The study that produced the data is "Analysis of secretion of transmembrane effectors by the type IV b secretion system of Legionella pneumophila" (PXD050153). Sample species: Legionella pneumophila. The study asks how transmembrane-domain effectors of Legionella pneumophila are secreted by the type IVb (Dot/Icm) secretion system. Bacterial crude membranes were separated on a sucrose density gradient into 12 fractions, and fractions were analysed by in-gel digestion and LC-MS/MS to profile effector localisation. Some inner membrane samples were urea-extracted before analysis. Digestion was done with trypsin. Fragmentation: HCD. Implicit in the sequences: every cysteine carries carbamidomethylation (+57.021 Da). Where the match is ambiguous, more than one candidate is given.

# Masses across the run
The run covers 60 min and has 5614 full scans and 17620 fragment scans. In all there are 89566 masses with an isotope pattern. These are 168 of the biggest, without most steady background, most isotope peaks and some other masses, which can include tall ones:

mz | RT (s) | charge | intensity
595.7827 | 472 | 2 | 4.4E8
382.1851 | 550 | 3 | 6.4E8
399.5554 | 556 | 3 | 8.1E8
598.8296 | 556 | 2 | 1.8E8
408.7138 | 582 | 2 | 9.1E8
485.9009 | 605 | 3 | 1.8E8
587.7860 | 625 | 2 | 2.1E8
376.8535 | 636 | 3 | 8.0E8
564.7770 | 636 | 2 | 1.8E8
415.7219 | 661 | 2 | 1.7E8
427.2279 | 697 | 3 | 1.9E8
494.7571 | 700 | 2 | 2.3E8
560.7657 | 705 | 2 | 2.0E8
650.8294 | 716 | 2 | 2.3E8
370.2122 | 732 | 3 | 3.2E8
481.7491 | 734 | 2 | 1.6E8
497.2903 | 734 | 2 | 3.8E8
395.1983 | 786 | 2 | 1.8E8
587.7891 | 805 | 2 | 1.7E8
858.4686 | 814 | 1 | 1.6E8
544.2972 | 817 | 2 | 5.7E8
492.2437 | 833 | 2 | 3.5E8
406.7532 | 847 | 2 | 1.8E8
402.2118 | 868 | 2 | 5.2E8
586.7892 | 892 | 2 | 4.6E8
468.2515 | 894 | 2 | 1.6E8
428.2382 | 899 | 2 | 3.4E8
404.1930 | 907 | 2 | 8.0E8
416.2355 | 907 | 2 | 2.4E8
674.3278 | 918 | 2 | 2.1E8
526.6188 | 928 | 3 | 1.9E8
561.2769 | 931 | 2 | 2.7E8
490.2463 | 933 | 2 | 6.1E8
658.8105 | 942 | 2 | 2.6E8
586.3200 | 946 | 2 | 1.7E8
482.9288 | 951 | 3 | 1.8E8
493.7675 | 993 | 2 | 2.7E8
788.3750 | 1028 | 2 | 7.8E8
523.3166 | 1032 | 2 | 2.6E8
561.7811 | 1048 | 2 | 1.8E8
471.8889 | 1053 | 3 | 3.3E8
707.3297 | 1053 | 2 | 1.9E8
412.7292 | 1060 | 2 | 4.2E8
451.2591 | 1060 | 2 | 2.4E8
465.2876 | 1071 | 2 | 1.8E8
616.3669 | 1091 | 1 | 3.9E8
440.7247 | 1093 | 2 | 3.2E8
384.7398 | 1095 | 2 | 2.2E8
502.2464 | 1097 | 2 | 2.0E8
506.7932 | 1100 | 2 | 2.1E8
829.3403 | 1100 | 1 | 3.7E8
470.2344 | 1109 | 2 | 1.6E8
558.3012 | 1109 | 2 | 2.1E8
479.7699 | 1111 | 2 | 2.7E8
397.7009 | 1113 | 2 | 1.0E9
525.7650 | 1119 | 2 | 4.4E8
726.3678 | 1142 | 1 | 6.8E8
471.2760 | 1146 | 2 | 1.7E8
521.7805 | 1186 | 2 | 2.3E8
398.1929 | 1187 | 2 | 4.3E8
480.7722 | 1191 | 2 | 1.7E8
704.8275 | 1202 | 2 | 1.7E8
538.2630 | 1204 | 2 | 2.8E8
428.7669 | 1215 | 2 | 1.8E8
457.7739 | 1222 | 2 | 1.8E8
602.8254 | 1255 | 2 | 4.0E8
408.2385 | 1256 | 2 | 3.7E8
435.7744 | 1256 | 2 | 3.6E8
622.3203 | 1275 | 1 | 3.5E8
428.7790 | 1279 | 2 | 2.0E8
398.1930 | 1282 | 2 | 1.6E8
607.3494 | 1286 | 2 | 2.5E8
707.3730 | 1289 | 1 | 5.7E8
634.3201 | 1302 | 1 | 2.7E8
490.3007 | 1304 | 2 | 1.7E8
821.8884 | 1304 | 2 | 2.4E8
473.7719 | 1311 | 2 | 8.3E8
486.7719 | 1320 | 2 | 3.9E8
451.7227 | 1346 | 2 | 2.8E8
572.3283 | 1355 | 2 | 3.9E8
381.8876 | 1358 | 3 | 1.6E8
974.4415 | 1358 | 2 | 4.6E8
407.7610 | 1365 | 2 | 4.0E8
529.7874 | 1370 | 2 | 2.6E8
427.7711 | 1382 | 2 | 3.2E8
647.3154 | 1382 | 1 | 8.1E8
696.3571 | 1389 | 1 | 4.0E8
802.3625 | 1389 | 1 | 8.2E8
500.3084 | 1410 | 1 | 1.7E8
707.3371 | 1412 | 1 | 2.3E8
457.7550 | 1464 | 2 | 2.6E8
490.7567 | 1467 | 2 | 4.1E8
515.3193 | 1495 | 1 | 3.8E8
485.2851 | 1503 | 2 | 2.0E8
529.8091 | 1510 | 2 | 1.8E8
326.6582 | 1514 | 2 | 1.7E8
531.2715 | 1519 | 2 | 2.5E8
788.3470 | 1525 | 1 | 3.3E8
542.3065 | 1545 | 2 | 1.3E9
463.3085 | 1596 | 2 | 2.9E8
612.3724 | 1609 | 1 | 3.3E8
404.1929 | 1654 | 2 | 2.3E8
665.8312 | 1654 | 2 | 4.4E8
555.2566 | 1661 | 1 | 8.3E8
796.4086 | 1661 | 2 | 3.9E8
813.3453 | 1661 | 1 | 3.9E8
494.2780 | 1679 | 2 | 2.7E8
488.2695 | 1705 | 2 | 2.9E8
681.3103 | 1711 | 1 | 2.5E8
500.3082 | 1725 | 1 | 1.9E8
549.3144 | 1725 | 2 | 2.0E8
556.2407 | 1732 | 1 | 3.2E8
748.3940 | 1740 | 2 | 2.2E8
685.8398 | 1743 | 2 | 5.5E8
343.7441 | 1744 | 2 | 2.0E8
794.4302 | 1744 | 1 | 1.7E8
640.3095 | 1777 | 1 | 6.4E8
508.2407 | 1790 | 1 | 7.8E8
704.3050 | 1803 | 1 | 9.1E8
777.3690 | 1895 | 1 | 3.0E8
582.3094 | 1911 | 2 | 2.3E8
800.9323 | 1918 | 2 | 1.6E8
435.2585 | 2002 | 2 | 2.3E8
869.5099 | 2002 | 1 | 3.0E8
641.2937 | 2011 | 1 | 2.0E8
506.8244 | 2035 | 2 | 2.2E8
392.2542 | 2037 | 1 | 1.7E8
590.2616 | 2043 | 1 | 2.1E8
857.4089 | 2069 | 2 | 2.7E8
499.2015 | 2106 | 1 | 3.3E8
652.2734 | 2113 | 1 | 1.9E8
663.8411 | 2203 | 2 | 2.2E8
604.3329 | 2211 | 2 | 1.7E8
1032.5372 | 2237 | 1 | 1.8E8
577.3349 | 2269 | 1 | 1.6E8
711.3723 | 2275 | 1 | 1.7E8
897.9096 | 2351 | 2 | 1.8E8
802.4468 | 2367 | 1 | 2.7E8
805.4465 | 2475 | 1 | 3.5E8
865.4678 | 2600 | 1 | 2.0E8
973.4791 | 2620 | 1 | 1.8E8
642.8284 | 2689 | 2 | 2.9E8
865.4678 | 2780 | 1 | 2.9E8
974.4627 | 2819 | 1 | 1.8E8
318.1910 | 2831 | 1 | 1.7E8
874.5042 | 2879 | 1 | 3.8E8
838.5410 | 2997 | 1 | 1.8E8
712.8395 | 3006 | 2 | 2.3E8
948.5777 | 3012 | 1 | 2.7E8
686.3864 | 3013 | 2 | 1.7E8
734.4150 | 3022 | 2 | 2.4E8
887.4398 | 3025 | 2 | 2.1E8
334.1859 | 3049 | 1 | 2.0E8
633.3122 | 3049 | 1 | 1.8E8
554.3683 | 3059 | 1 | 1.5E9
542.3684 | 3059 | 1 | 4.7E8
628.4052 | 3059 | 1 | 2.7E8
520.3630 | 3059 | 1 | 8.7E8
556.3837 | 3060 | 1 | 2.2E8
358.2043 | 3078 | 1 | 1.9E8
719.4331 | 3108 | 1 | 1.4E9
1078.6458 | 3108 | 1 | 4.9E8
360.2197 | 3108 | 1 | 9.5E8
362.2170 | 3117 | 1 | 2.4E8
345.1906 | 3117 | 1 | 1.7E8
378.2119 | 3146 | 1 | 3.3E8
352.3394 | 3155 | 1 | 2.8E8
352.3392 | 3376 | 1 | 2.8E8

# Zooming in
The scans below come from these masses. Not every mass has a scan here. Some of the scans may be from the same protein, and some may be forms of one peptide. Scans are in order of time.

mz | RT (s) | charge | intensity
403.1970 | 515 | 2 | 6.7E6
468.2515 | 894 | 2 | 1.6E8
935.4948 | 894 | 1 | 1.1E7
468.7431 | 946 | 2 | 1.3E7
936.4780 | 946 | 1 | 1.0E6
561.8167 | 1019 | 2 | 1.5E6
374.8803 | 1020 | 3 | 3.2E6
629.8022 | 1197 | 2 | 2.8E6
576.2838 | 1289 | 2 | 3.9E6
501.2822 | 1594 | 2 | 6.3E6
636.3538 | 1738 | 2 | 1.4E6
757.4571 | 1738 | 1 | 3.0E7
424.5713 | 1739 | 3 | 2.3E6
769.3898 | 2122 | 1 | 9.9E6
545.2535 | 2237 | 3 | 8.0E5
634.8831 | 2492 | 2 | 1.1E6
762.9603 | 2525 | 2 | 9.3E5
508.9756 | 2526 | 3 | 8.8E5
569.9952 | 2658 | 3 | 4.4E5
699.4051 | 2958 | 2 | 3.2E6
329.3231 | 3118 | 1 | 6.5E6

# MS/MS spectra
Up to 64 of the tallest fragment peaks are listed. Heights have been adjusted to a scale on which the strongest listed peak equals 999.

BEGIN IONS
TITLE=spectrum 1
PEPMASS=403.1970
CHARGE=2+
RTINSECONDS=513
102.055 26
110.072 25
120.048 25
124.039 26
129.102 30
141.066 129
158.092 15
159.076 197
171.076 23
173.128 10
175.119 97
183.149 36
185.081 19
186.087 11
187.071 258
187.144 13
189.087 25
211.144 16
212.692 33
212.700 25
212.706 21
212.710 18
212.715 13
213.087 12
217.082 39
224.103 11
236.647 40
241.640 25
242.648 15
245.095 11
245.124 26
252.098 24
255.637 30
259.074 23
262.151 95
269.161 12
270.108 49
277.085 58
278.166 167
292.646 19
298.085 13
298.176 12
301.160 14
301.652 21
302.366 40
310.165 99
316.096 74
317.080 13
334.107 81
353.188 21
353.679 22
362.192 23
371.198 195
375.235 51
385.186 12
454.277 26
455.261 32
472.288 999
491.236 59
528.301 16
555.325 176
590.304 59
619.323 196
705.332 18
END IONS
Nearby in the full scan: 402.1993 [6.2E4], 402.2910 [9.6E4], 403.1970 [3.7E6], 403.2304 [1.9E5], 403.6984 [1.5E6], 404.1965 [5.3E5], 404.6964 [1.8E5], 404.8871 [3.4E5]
Rank 1: GEM[Oxidation]PISR
Reliability: very strong
Labelled peaks:
ion	m/z
y1+	175.119
y2+	262.151
y3+	375.235
y4+	472.288
y4++	236.647
y5+	619.323
y5++	310.165
b2+	187.071
b3+	334.107
y1-NH3+	158.092
y2-NH3+	245.124
y4-H2O+	454.277
y4-NH3+	455.261
y5-CH4SO+	555.325
y5-CH4SO++	278.166
y5-H2O++	301.160
y5-NH3++	301.652
b3-CH4SO+	270.108
b3-H2O+	316.096
a2+	159.076
prec-CH4SO++	371.198
internal PI-CO	183.149
internal PI	211.144
internal M[Oxidation]P	245.095
internal EM[Oxidation]-H2O	259.074
internal EM[Oxidation]	277.085
internal PIS	298.176
imm E	102.055

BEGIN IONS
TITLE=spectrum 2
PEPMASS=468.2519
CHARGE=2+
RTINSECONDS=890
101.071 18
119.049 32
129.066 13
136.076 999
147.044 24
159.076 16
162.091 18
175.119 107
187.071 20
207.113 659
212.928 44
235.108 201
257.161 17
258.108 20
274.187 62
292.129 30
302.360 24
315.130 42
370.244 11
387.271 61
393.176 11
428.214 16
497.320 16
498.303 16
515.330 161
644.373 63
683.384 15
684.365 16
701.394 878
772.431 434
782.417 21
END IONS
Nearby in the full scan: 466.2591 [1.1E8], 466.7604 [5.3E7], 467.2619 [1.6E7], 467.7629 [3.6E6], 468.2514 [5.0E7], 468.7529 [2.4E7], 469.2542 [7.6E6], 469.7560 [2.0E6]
Rank 1: YAGEQIVR
Reliability: very strong
Labelled peaks:
ion	m/z
y1+	175.119
y2+	274.187
y3+	387.271
y4+	515.330
y5+	644.373
y6+	701.394
y7+	772.431
b2+	235.108
b3+	292.129
y2-NH3+	257.161
y3-NH3+	370.244
y4-H2O+	497.320
y4-NH3+	498.303
y6-H2O+	683.384
y6-NH3+	684.365
a2+	207.113
internal AG	129.066
internal GE-CO	159.076
internal GE	187.071
internal EQ	258.108
internal GEQ	315.130
internal GEQI	428.214
imm Q	101.071
imm Y	136.076

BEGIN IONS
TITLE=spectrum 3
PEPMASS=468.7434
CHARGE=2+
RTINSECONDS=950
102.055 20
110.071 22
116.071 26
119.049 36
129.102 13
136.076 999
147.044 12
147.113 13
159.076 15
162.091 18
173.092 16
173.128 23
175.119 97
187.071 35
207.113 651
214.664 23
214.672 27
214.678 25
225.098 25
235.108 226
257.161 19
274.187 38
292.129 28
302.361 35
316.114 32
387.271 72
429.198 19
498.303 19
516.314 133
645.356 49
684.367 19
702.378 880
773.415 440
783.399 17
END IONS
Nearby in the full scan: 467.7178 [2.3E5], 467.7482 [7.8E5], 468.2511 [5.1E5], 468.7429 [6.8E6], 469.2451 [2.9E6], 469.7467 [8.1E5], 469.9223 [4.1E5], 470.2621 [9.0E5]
Relative to scan 2, the neutral mass is about 0.98 Da heavier. The peaks in common include that scan's b2+, b3+, y1+, y2+ and y3+. Shifted by that mass: scan 2's y4+ to 516.314, y5+ to 645.356, y6+ to 702.378, y7+ to 773.415.
Rank 1: YAGEQ[Deamidated]IVR
Reliability: very strong
Labelled peaks:
ion	m/z
y1+	175.119
y2+	274.187
y3+	387.271
y4+	516.314
y5+	645.356
y6+	702.378
y7+	773.415
b2+	235.108
b3+	292.129
y2-NH3+	257.161
y4-H2O+	498.303
y6-H2O+	684.367
a2+	207.113
internal GE-CO	159.076
internal GE	187.071
internal GEQ[Deamidated]	316.114
internal GEQ[Deamidated]I	429.198
imm E	102.055
imm Y	136.076

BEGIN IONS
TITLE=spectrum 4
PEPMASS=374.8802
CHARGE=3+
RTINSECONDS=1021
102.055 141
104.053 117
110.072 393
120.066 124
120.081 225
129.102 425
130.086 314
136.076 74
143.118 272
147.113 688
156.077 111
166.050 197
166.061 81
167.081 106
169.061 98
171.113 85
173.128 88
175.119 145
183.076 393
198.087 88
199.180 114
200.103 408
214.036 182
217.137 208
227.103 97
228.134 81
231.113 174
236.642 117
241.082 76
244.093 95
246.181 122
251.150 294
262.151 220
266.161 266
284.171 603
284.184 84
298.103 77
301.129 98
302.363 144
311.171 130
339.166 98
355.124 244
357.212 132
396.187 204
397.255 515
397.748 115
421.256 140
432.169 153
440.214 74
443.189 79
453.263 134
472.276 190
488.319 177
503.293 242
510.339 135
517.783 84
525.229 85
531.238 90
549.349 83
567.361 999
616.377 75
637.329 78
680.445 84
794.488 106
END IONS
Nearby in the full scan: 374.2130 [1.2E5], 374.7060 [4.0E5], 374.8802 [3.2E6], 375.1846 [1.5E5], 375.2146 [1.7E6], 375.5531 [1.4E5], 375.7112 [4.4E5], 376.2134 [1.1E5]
Rank 1: AQEGGLGIIHK
Reliability: very strong
Labelled peaks:
ion	m/z
y1+	147.113
y2+	284.171
y3+	397.255
y4+	510.339
y5+	567.361
y5++	284.184
y6+	680.445
y8+	794.488
y8++	397.748
b2+	200.103
b5+	443.189
y1-H2O+	129.102
y1-NH3+	130.086
y2-H2O+	266.161
y9-H2O++	453.263
y10-NH3++	517.783
b2-NH3+	183.076
internal GL-CO	143.118
internal GL	171.113
internal GGL	228.134
internal EGG	244.093
internal IH	251.150
internal GIIH	421.256
imm E	102.055
imm H	110.072

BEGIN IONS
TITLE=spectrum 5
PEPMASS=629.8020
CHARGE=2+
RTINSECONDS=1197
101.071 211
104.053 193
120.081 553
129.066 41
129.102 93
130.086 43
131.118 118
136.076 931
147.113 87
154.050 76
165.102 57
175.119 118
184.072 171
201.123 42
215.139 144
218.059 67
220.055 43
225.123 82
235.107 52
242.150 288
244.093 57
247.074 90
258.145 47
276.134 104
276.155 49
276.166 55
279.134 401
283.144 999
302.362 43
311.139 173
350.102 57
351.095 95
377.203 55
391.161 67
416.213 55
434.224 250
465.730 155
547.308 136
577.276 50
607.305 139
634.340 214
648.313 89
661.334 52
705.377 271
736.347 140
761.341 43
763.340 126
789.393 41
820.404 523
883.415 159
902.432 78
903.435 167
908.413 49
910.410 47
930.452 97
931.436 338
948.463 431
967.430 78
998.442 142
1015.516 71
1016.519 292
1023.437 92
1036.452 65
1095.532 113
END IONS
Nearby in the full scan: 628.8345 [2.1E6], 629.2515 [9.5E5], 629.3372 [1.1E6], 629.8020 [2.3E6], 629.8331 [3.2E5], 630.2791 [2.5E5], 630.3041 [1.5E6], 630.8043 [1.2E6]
Rank 1: YFQDASLGTEK
Reliability: very strong
Labelled peaks:
ion	m/z
y1+	147.113
y2+	276.155
y3+	377.203
y4+	434.224
y5+	547.308
y6+	634.340
y7+	705.377
y8+	820.404
y9+	948.463
y10+	1095.532
b2+	311.139
y1-H2O+	129.102
y1-NH3+	130.086
y2-H2O+	258.145
y4-H2O+	416.213
y9-H2O+	930.452
y9-NH3+	931.436
y9-H2O++	465.730
a2+	283.144
internal SL	201.123
internal QD	244.093
internal FQ	276.134
internal FQD	391.161
imm Q	101.071
imm F	120.081
imm Y	136.076

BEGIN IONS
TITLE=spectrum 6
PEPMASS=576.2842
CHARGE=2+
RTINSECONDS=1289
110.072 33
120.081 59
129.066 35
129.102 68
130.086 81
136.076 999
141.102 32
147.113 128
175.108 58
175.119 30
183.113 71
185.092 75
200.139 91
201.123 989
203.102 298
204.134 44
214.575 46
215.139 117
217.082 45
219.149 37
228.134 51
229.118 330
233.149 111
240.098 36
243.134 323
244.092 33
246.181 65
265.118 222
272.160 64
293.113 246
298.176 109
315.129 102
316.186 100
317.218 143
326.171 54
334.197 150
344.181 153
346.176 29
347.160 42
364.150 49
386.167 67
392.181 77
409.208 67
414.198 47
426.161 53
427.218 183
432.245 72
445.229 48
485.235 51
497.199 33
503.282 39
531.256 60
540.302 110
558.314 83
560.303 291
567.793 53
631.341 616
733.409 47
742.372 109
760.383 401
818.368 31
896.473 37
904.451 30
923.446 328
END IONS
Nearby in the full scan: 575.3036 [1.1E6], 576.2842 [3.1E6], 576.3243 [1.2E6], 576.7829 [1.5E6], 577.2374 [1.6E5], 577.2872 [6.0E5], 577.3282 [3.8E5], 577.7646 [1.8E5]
Rank 1: DLYEAGADAVK
Reliability: very strong
Labelled peaks:
ion	m/z
y1+	147.113
y2+	246.181
y3+	317.218
y4+	432.245
y5+	503.282
y6+	560.303
y7+	631.341
y8+	760.383
y9+	923.446
b2+	229.118
b3+	392.181
y1-H2O+	129.102
y1-NH3+	130.086
y8-H2O+	742.372
a2+	201.123
internal AG	129.066
internal GAD	244.092
internal YE-CO	265.118
internal YE	293.113
internal AGAD	315.129
internal YEA	364.150
imm Y	136.076

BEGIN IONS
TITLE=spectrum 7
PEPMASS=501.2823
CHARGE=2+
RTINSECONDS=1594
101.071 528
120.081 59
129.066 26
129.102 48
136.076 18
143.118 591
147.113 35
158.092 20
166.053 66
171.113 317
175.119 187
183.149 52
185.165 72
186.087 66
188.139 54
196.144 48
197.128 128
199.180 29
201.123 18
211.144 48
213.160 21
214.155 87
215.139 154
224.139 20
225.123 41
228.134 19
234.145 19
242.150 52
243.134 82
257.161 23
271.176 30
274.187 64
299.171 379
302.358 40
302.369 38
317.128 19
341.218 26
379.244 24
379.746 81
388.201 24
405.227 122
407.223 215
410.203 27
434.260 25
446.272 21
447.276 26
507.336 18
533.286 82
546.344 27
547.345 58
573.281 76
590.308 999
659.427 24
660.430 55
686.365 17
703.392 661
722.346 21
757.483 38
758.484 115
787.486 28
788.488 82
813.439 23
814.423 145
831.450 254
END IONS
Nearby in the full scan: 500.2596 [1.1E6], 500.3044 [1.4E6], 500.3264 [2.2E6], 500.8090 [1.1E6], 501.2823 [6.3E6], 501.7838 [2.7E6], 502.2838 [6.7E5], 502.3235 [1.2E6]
Rank 1: GLQIGQMVR
Reliability: very strong
Labelled peaks:
ion	m/z
y1+	175.119
y2+	274.187
y3+	405.227
y4+	533.286
y5+	590.308
y6+	703.392
y7+	831.450
b2+	171.113
b3+	299.171
y1-NH3+	158.092
y2-NH3+	257.161
y3-NH3+	388.201
y5-NH3+	573.281
y6-NH3+	686.365
y7-NH3+	814.423
a2+	143.118
a3+	271.176
internal GQ	186.087
internal LQ-CO	214.155
internal LQ	242.150
internal GQM	317.128
imm Q	101.071

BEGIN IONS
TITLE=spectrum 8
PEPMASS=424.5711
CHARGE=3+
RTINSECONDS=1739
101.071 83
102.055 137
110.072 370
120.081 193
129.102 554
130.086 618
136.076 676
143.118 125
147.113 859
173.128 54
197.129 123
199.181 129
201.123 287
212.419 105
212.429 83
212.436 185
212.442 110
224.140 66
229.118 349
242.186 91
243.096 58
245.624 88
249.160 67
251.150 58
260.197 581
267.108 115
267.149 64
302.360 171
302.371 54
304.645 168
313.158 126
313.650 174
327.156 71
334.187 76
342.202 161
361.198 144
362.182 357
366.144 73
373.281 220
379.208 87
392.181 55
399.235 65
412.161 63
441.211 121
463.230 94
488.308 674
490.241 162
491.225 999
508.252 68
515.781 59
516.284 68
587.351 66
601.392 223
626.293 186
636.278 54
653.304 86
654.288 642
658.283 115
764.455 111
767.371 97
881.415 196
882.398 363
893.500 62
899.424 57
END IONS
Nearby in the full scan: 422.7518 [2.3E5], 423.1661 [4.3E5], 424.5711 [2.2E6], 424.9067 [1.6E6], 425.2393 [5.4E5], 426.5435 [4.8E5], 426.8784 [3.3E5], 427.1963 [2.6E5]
Rank 1: QIHEYLDIIK
Reliability: very strong
Labelled peaks:
ion	m/z
y1+	147.113
y2+	260.197
y3+	373.281
y4+	488.308
y5+	601.392
y6+	764.455
y7+	893.500
y8++	515.781
b3+	379.208
b4+	508.252
b7+	899.424
y1-H2O+	129.102
y1-NH3+	130.086
y2-H2O+	242.186
b2-H2O+	224.140
b3-H2O+	361.198
b3-NH3+	362.182
b4-H2O+	490.241
b4-NH3+	491.225
b4-H2O++	245.624
b5-H2O+	653.304
b5-NH3+	654.288
b5-H2O++	327.156
b6-NH3+	767.371
b7-H2O+	881.415
b7-NH3+	882.398
b7-H2O++	441.211
a1+	101.071
internal LD-CO	201.123
internal LD	229.118
internal IH	251.150
internal HE	267.108
internal LDI	342.202
internal YLD	392.181
imm E	102.055
imm H	110.072
imm Y	136.076
y8++ M+1	516.284

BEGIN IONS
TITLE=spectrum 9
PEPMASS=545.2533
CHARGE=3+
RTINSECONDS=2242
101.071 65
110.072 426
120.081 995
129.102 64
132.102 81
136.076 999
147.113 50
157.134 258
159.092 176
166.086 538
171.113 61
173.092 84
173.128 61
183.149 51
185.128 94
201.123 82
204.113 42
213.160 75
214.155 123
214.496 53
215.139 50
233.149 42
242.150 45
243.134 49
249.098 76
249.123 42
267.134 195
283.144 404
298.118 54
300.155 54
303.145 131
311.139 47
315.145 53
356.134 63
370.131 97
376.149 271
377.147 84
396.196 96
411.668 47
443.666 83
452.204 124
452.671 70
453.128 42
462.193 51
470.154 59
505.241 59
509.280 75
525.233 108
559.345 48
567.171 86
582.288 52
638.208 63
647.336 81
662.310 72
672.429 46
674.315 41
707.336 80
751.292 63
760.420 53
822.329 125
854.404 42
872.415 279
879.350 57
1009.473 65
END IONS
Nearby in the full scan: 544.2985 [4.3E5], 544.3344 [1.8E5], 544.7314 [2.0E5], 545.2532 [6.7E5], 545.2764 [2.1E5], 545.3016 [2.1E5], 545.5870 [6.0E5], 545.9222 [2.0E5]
Rank 1: YFWQHPTLEEHF
Reliability: very strong
Labelled peaks:
ion	m/z
y1+	166.086
y2+	303.145
y5+	674.315
y7+	872.415
y8+	1009.473
y8++	505.241
y10++	662.310
b2+	311.139
y7-H2O+	854.404
a2+	283.144
internal TL	215.139
internal LE	243.134
internal WQ	315.145
internal WQH	452.204
internal PTLEEH	707.336
imm Q	101.071
imm H	110.072
imm F	120.081
imm Y	136.076
imm W	159.092

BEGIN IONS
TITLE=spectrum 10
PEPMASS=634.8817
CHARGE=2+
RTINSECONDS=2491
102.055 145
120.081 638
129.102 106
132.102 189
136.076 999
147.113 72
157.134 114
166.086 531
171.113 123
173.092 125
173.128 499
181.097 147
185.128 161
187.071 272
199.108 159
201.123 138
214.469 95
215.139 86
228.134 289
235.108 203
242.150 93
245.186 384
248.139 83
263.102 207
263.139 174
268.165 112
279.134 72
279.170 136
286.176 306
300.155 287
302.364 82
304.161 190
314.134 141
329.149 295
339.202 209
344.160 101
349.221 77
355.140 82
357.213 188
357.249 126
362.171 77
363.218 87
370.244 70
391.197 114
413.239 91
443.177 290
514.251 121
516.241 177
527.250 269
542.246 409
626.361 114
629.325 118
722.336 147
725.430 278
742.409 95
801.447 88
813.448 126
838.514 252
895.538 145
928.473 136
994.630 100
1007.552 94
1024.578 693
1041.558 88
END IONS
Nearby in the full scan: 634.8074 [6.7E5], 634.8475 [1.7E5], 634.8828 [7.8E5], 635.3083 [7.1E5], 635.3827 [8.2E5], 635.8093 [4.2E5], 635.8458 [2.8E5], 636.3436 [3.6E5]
Rank 1: KQIQQVIGEIL
Reliability: very strong
Labelled peaks:
ion	m/z
y1+	132.102
y2+	245.186
b3+	370.244
b5+	626.361
b6+	725.430
b6++	363.218
b7+	838.514
b8+	895.538
b9+	1024.578
y4-H2O+	413.239
b9-NH3+	1007.552
imm E	102.055

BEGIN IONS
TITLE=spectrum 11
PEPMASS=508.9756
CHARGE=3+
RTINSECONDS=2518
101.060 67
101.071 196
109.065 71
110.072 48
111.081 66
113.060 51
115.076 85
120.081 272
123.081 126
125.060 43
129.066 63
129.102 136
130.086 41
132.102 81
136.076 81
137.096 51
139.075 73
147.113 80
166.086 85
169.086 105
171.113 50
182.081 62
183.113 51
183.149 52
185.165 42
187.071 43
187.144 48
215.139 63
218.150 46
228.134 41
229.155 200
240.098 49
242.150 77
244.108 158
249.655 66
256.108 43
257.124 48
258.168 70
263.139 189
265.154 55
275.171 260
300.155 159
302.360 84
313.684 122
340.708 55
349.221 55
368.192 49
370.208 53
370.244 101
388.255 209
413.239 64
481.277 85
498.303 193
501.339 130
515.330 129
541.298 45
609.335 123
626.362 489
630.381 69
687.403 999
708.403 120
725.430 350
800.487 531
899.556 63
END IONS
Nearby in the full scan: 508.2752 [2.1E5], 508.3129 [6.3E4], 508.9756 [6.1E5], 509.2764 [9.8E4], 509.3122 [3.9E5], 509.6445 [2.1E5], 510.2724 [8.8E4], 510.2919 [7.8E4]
Relative to scan 10, the neutral mass is about 256.16 Da heavier. Recurring here: scan 10's b3+, b5+ and b6+. Moved by the same mass: scan 10's y1+ to 388.255 (y4+ here), y2+ to 501.339 (y5+ here).
Rank 1: KQIQQVIGEILGAK
Reliability: very strong
Labelled peaks:
ion	m/z
y1+	147.113
y2+	218.150
y3+	275.171
y4+	388.255
y5+	501.339
y6+	630.381
y7+	687.403
y8+	800.487
y9+	899.556
b3+	370.244
b4+	498.303
b4++	249.655
b5+	626.362
b5++	313.684
b6+	725.430
y1-H2O+	129.102
y1-NH3+	130.086
b2-H2O++	120.081
b4-NH3+	481.277
b5-NH3+	609.335
b6-NH3+	708.403
internal GA	129.066
internal IG	171.113
internal GE	187.071
internal QV	228.134
internal QI	242.150
internal QQ	257.124
internal IGE	300.155
internal QIQ	370.208
internal IGEI	413.239
imm Q	101.071

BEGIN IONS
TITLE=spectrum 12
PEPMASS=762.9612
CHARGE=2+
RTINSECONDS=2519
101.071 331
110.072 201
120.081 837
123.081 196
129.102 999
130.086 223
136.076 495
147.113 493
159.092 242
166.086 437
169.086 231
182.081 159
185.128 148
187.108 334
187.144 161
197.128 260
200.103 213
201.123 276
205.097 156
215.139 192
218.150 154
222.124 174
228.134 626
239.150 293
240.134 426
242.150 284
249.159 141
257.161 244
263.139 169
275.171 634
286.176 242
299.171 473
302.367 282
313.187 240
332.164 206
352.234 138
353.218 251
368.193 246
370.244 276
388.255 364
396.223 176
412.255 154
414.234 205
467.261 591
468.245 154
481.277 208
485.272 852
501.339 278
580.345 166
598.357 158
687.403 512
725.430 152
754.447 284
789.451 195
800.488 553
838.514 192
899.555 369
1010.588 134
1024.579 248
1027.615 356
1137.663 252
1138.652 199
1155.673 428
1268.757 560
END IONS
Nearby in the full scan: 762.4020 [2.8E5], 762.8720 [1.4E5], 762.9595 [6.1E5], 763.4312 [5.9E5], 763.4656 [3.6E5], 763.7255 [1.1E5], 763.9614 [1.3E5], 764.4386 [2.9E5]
The same neutral mass as scan 11, in a different charge state and at about the same time. The peaks in common include scan 11's y1+, y2+, y3+, y4+, y5+, y7+, y8+ and y9+.
Rank 1: KQIQQVIGEILGAK
Reliability: very strong
Labelled peaks:
ion	m/z
y1+	147.113
y2+	218.150
y3+	275.171
y4+	388.255
y5+	501.339
y7+	687.403
y8+	800.488
y9+	899.555
y10+	1027.615
y11+	1155.673
y12+	1268.757
b2+	257.161
b3+	370.244
b6+	725.430
b7+	838.514
b9+	1024.579
b10+	1137.663
y1-H2O+	129.102
y1-NH3+	130.086
y2-NH3+	201.123
y10-NH3+	1010.588
y11-NH3+	1138.652
b2-H2O+	239.150
b2-NH3+	240.134
b3-H2O+	352.234
b3-NH3+	353.218
b4-NH3+	481.277
prec-NH3++	754.447
internal QV	228.134
internal QI	242.150
imm Q	101.071

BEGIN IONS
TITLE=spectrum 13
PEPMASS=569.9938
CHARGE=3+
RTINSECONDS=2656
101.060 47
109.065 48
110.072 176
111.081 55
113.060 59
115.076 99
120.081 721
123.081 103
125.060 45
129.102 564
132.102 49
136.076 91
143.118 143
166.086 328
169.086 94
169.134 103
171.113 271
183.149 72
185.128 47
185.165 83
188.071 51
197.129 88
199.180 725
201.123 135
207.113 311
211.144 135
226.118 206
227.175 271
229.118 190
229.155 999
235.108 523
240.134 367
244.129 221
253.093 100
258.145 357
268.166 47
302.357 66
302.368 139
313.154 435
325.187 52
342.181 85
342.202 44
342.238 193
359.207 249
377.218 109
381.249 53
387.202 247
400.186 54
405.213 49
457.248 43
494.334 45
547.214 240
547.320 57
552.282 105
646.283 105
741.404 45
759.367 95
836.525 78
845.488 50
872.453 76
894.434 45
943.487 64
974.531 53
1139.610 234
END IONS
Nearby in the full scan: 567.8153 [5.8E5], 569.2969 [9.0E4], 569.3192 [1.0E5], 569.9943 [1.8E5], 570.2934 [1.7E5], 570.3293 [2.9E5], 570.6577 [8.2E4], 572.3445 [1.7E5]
Rank 1: LLVDKPVALLVHDEF
Reliability: very strong
Labelled peaks:
ion	m/z
y1+	166.086
y4+	547.214
y5+	646.283
y6+	759.367
y7+	872.453
y8+	943.487
y10+	1139.610
y13++	741.404
b2+	227.175
b8+	836.525
a2+	199.180
internal PVA	268.166
internal PVAL	381.249
internal PVALL	494.334
imm H	110.072
imm F	120.081

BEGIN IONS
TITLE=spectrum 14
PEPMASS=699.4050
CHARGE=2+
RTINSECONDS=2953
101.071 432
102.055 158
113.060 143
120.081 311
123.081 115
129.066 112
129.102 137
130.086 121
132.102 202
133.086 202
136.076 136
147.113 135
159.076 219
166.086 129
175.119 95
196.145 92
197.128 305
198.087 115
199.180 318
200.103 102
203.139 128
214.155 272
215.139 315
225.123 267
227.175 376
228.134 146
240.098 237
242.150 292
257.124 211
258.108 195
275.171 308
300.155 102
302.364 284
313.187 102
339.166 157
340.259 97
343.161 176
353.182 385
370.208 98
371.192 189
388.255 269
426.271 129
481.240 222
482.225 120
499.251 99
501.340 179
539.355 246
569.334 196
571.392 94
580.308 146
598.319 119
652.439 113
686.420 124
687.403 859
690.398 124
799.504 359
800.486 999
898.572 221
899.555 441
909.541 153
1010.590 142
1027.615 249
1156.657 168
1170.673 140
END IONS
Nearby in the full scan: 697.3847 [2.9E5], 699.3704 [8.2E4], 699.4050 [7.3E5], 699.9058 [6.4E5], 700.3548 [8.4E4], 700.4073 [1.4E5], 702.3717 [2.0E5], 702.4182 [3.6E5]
Relative to scan 11, the neutral mass is about 127.11 Da lighter. The peaks in common include scan 11's y1+, y3+, y4+, y5+, y7+, y8+ and y9+. Moved by the same mass: that scan's b4+ to 371.192 (b3+ here), b5+ to 499.251 (b4+ here), b6+ to 598.319 (b5+ here).
Rank 1: QIQ[Deamidated]QVIGEILGAK
Reliability: strong
Labelled peaks:
ion	m/z
y1+	147.113
y3+	275.171
y4+	388.255
y5+	501.340
y7+	687.403
y8+	800.486
y9+	899.555
y10+	1027.615
y11+	1156.657
b2+	242.150
b3+	371.192
b4+	499.251
b5+	598.319
y1-H2O+	129.102
y1-NH3+	130.086
y10-NH3+	1010.590
b2-NH3+	225.123
b3-H2O+	353.182
b4-H2O+	481.240
b4-NH3+	482.225
b5-H2O+	580.308
a1+	101.071
a2+	214.155
prec-H2O++	690.398
internal GA	129.066
internal IL-CO	199.180
internal IL	227.175
internal QV	228.134
internal Q[Deamidated]Q	258.108
internal IGE	300.155
imm E	102.055

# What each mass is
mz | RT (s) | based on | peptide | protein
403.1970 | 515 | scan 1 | GEM[Oxidation]PISR | RMD1 family protein (A0A130UMG6)
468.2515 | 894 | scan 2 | YAGEQIVR | rplF
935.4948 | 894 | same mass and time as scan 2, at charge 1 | YAGEQIVR | rplF
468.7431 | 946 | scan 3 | YAGEQ[Deamidated]IVR | rplF
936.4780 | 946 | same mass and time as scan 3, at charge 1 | YAGEQ[Deamidated]IVR | rplF
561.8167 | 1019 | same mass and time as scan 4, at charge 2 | AQEGGLGIIHK | guaB
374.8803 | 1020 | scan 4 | AQEGGLGIIHK | guaB
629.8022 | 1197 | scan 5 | YFQDASLGTEK | guaB
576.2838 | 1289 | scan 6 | DLYEAGADAVK | guaB
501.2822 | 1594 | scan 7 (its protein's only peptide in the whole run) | GLQIGQMVR | mraY (rests on one peptide)
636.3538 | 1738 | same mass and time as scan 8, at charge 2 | QIHEYLDIIK | RMD1 family protein (A0A130UMG6)
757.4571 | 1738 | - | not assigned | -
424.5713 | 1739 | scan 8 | QIHEYLDIIK | RMD1 family protein (A0A130UMG6)
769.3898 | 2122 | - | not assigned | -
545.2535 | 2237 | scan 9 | YFWQHPTLEEHF | RMD1 family protein (A0A130UMG6)
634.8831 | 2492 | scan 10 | KQIQQVIGEIL | RMD1 family protein (A0A130UMG6)
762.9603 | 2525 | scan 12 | KQIQQVIGEILGAK | RMD1 family protein (A0A130UMG6)
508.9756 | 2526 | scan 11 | KQIQQVIGEILGAK | RMD1 family protein (A0A130UMG6)
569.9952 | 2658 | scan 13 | LLVDKPVALLVHDEF | RMD1 family protein (A0A130UMG6)
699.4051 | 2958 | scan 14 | QIQ[Deamidated]QVIGEILGAK | RMD1 family protein (A0A130UMG6)
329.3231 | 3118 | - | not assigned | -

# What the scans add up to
- Scans 1, 8, 9, 10, 11, 12, 13 and 14: 7 peptides of RMD1 family protein (JBJ86_11700, A0A130UMG6). These scans cover residues 66-90, 159-179 and 194-205 of its 268 residues.
- Scans 4, 5 and 6: 3 peptides of Inosine-5'-monophosphate dehydrogenase (guaB, A0A2S6EYA9). These scans cover residues 63-73, 286-296 and 403-413 of its 490 residues.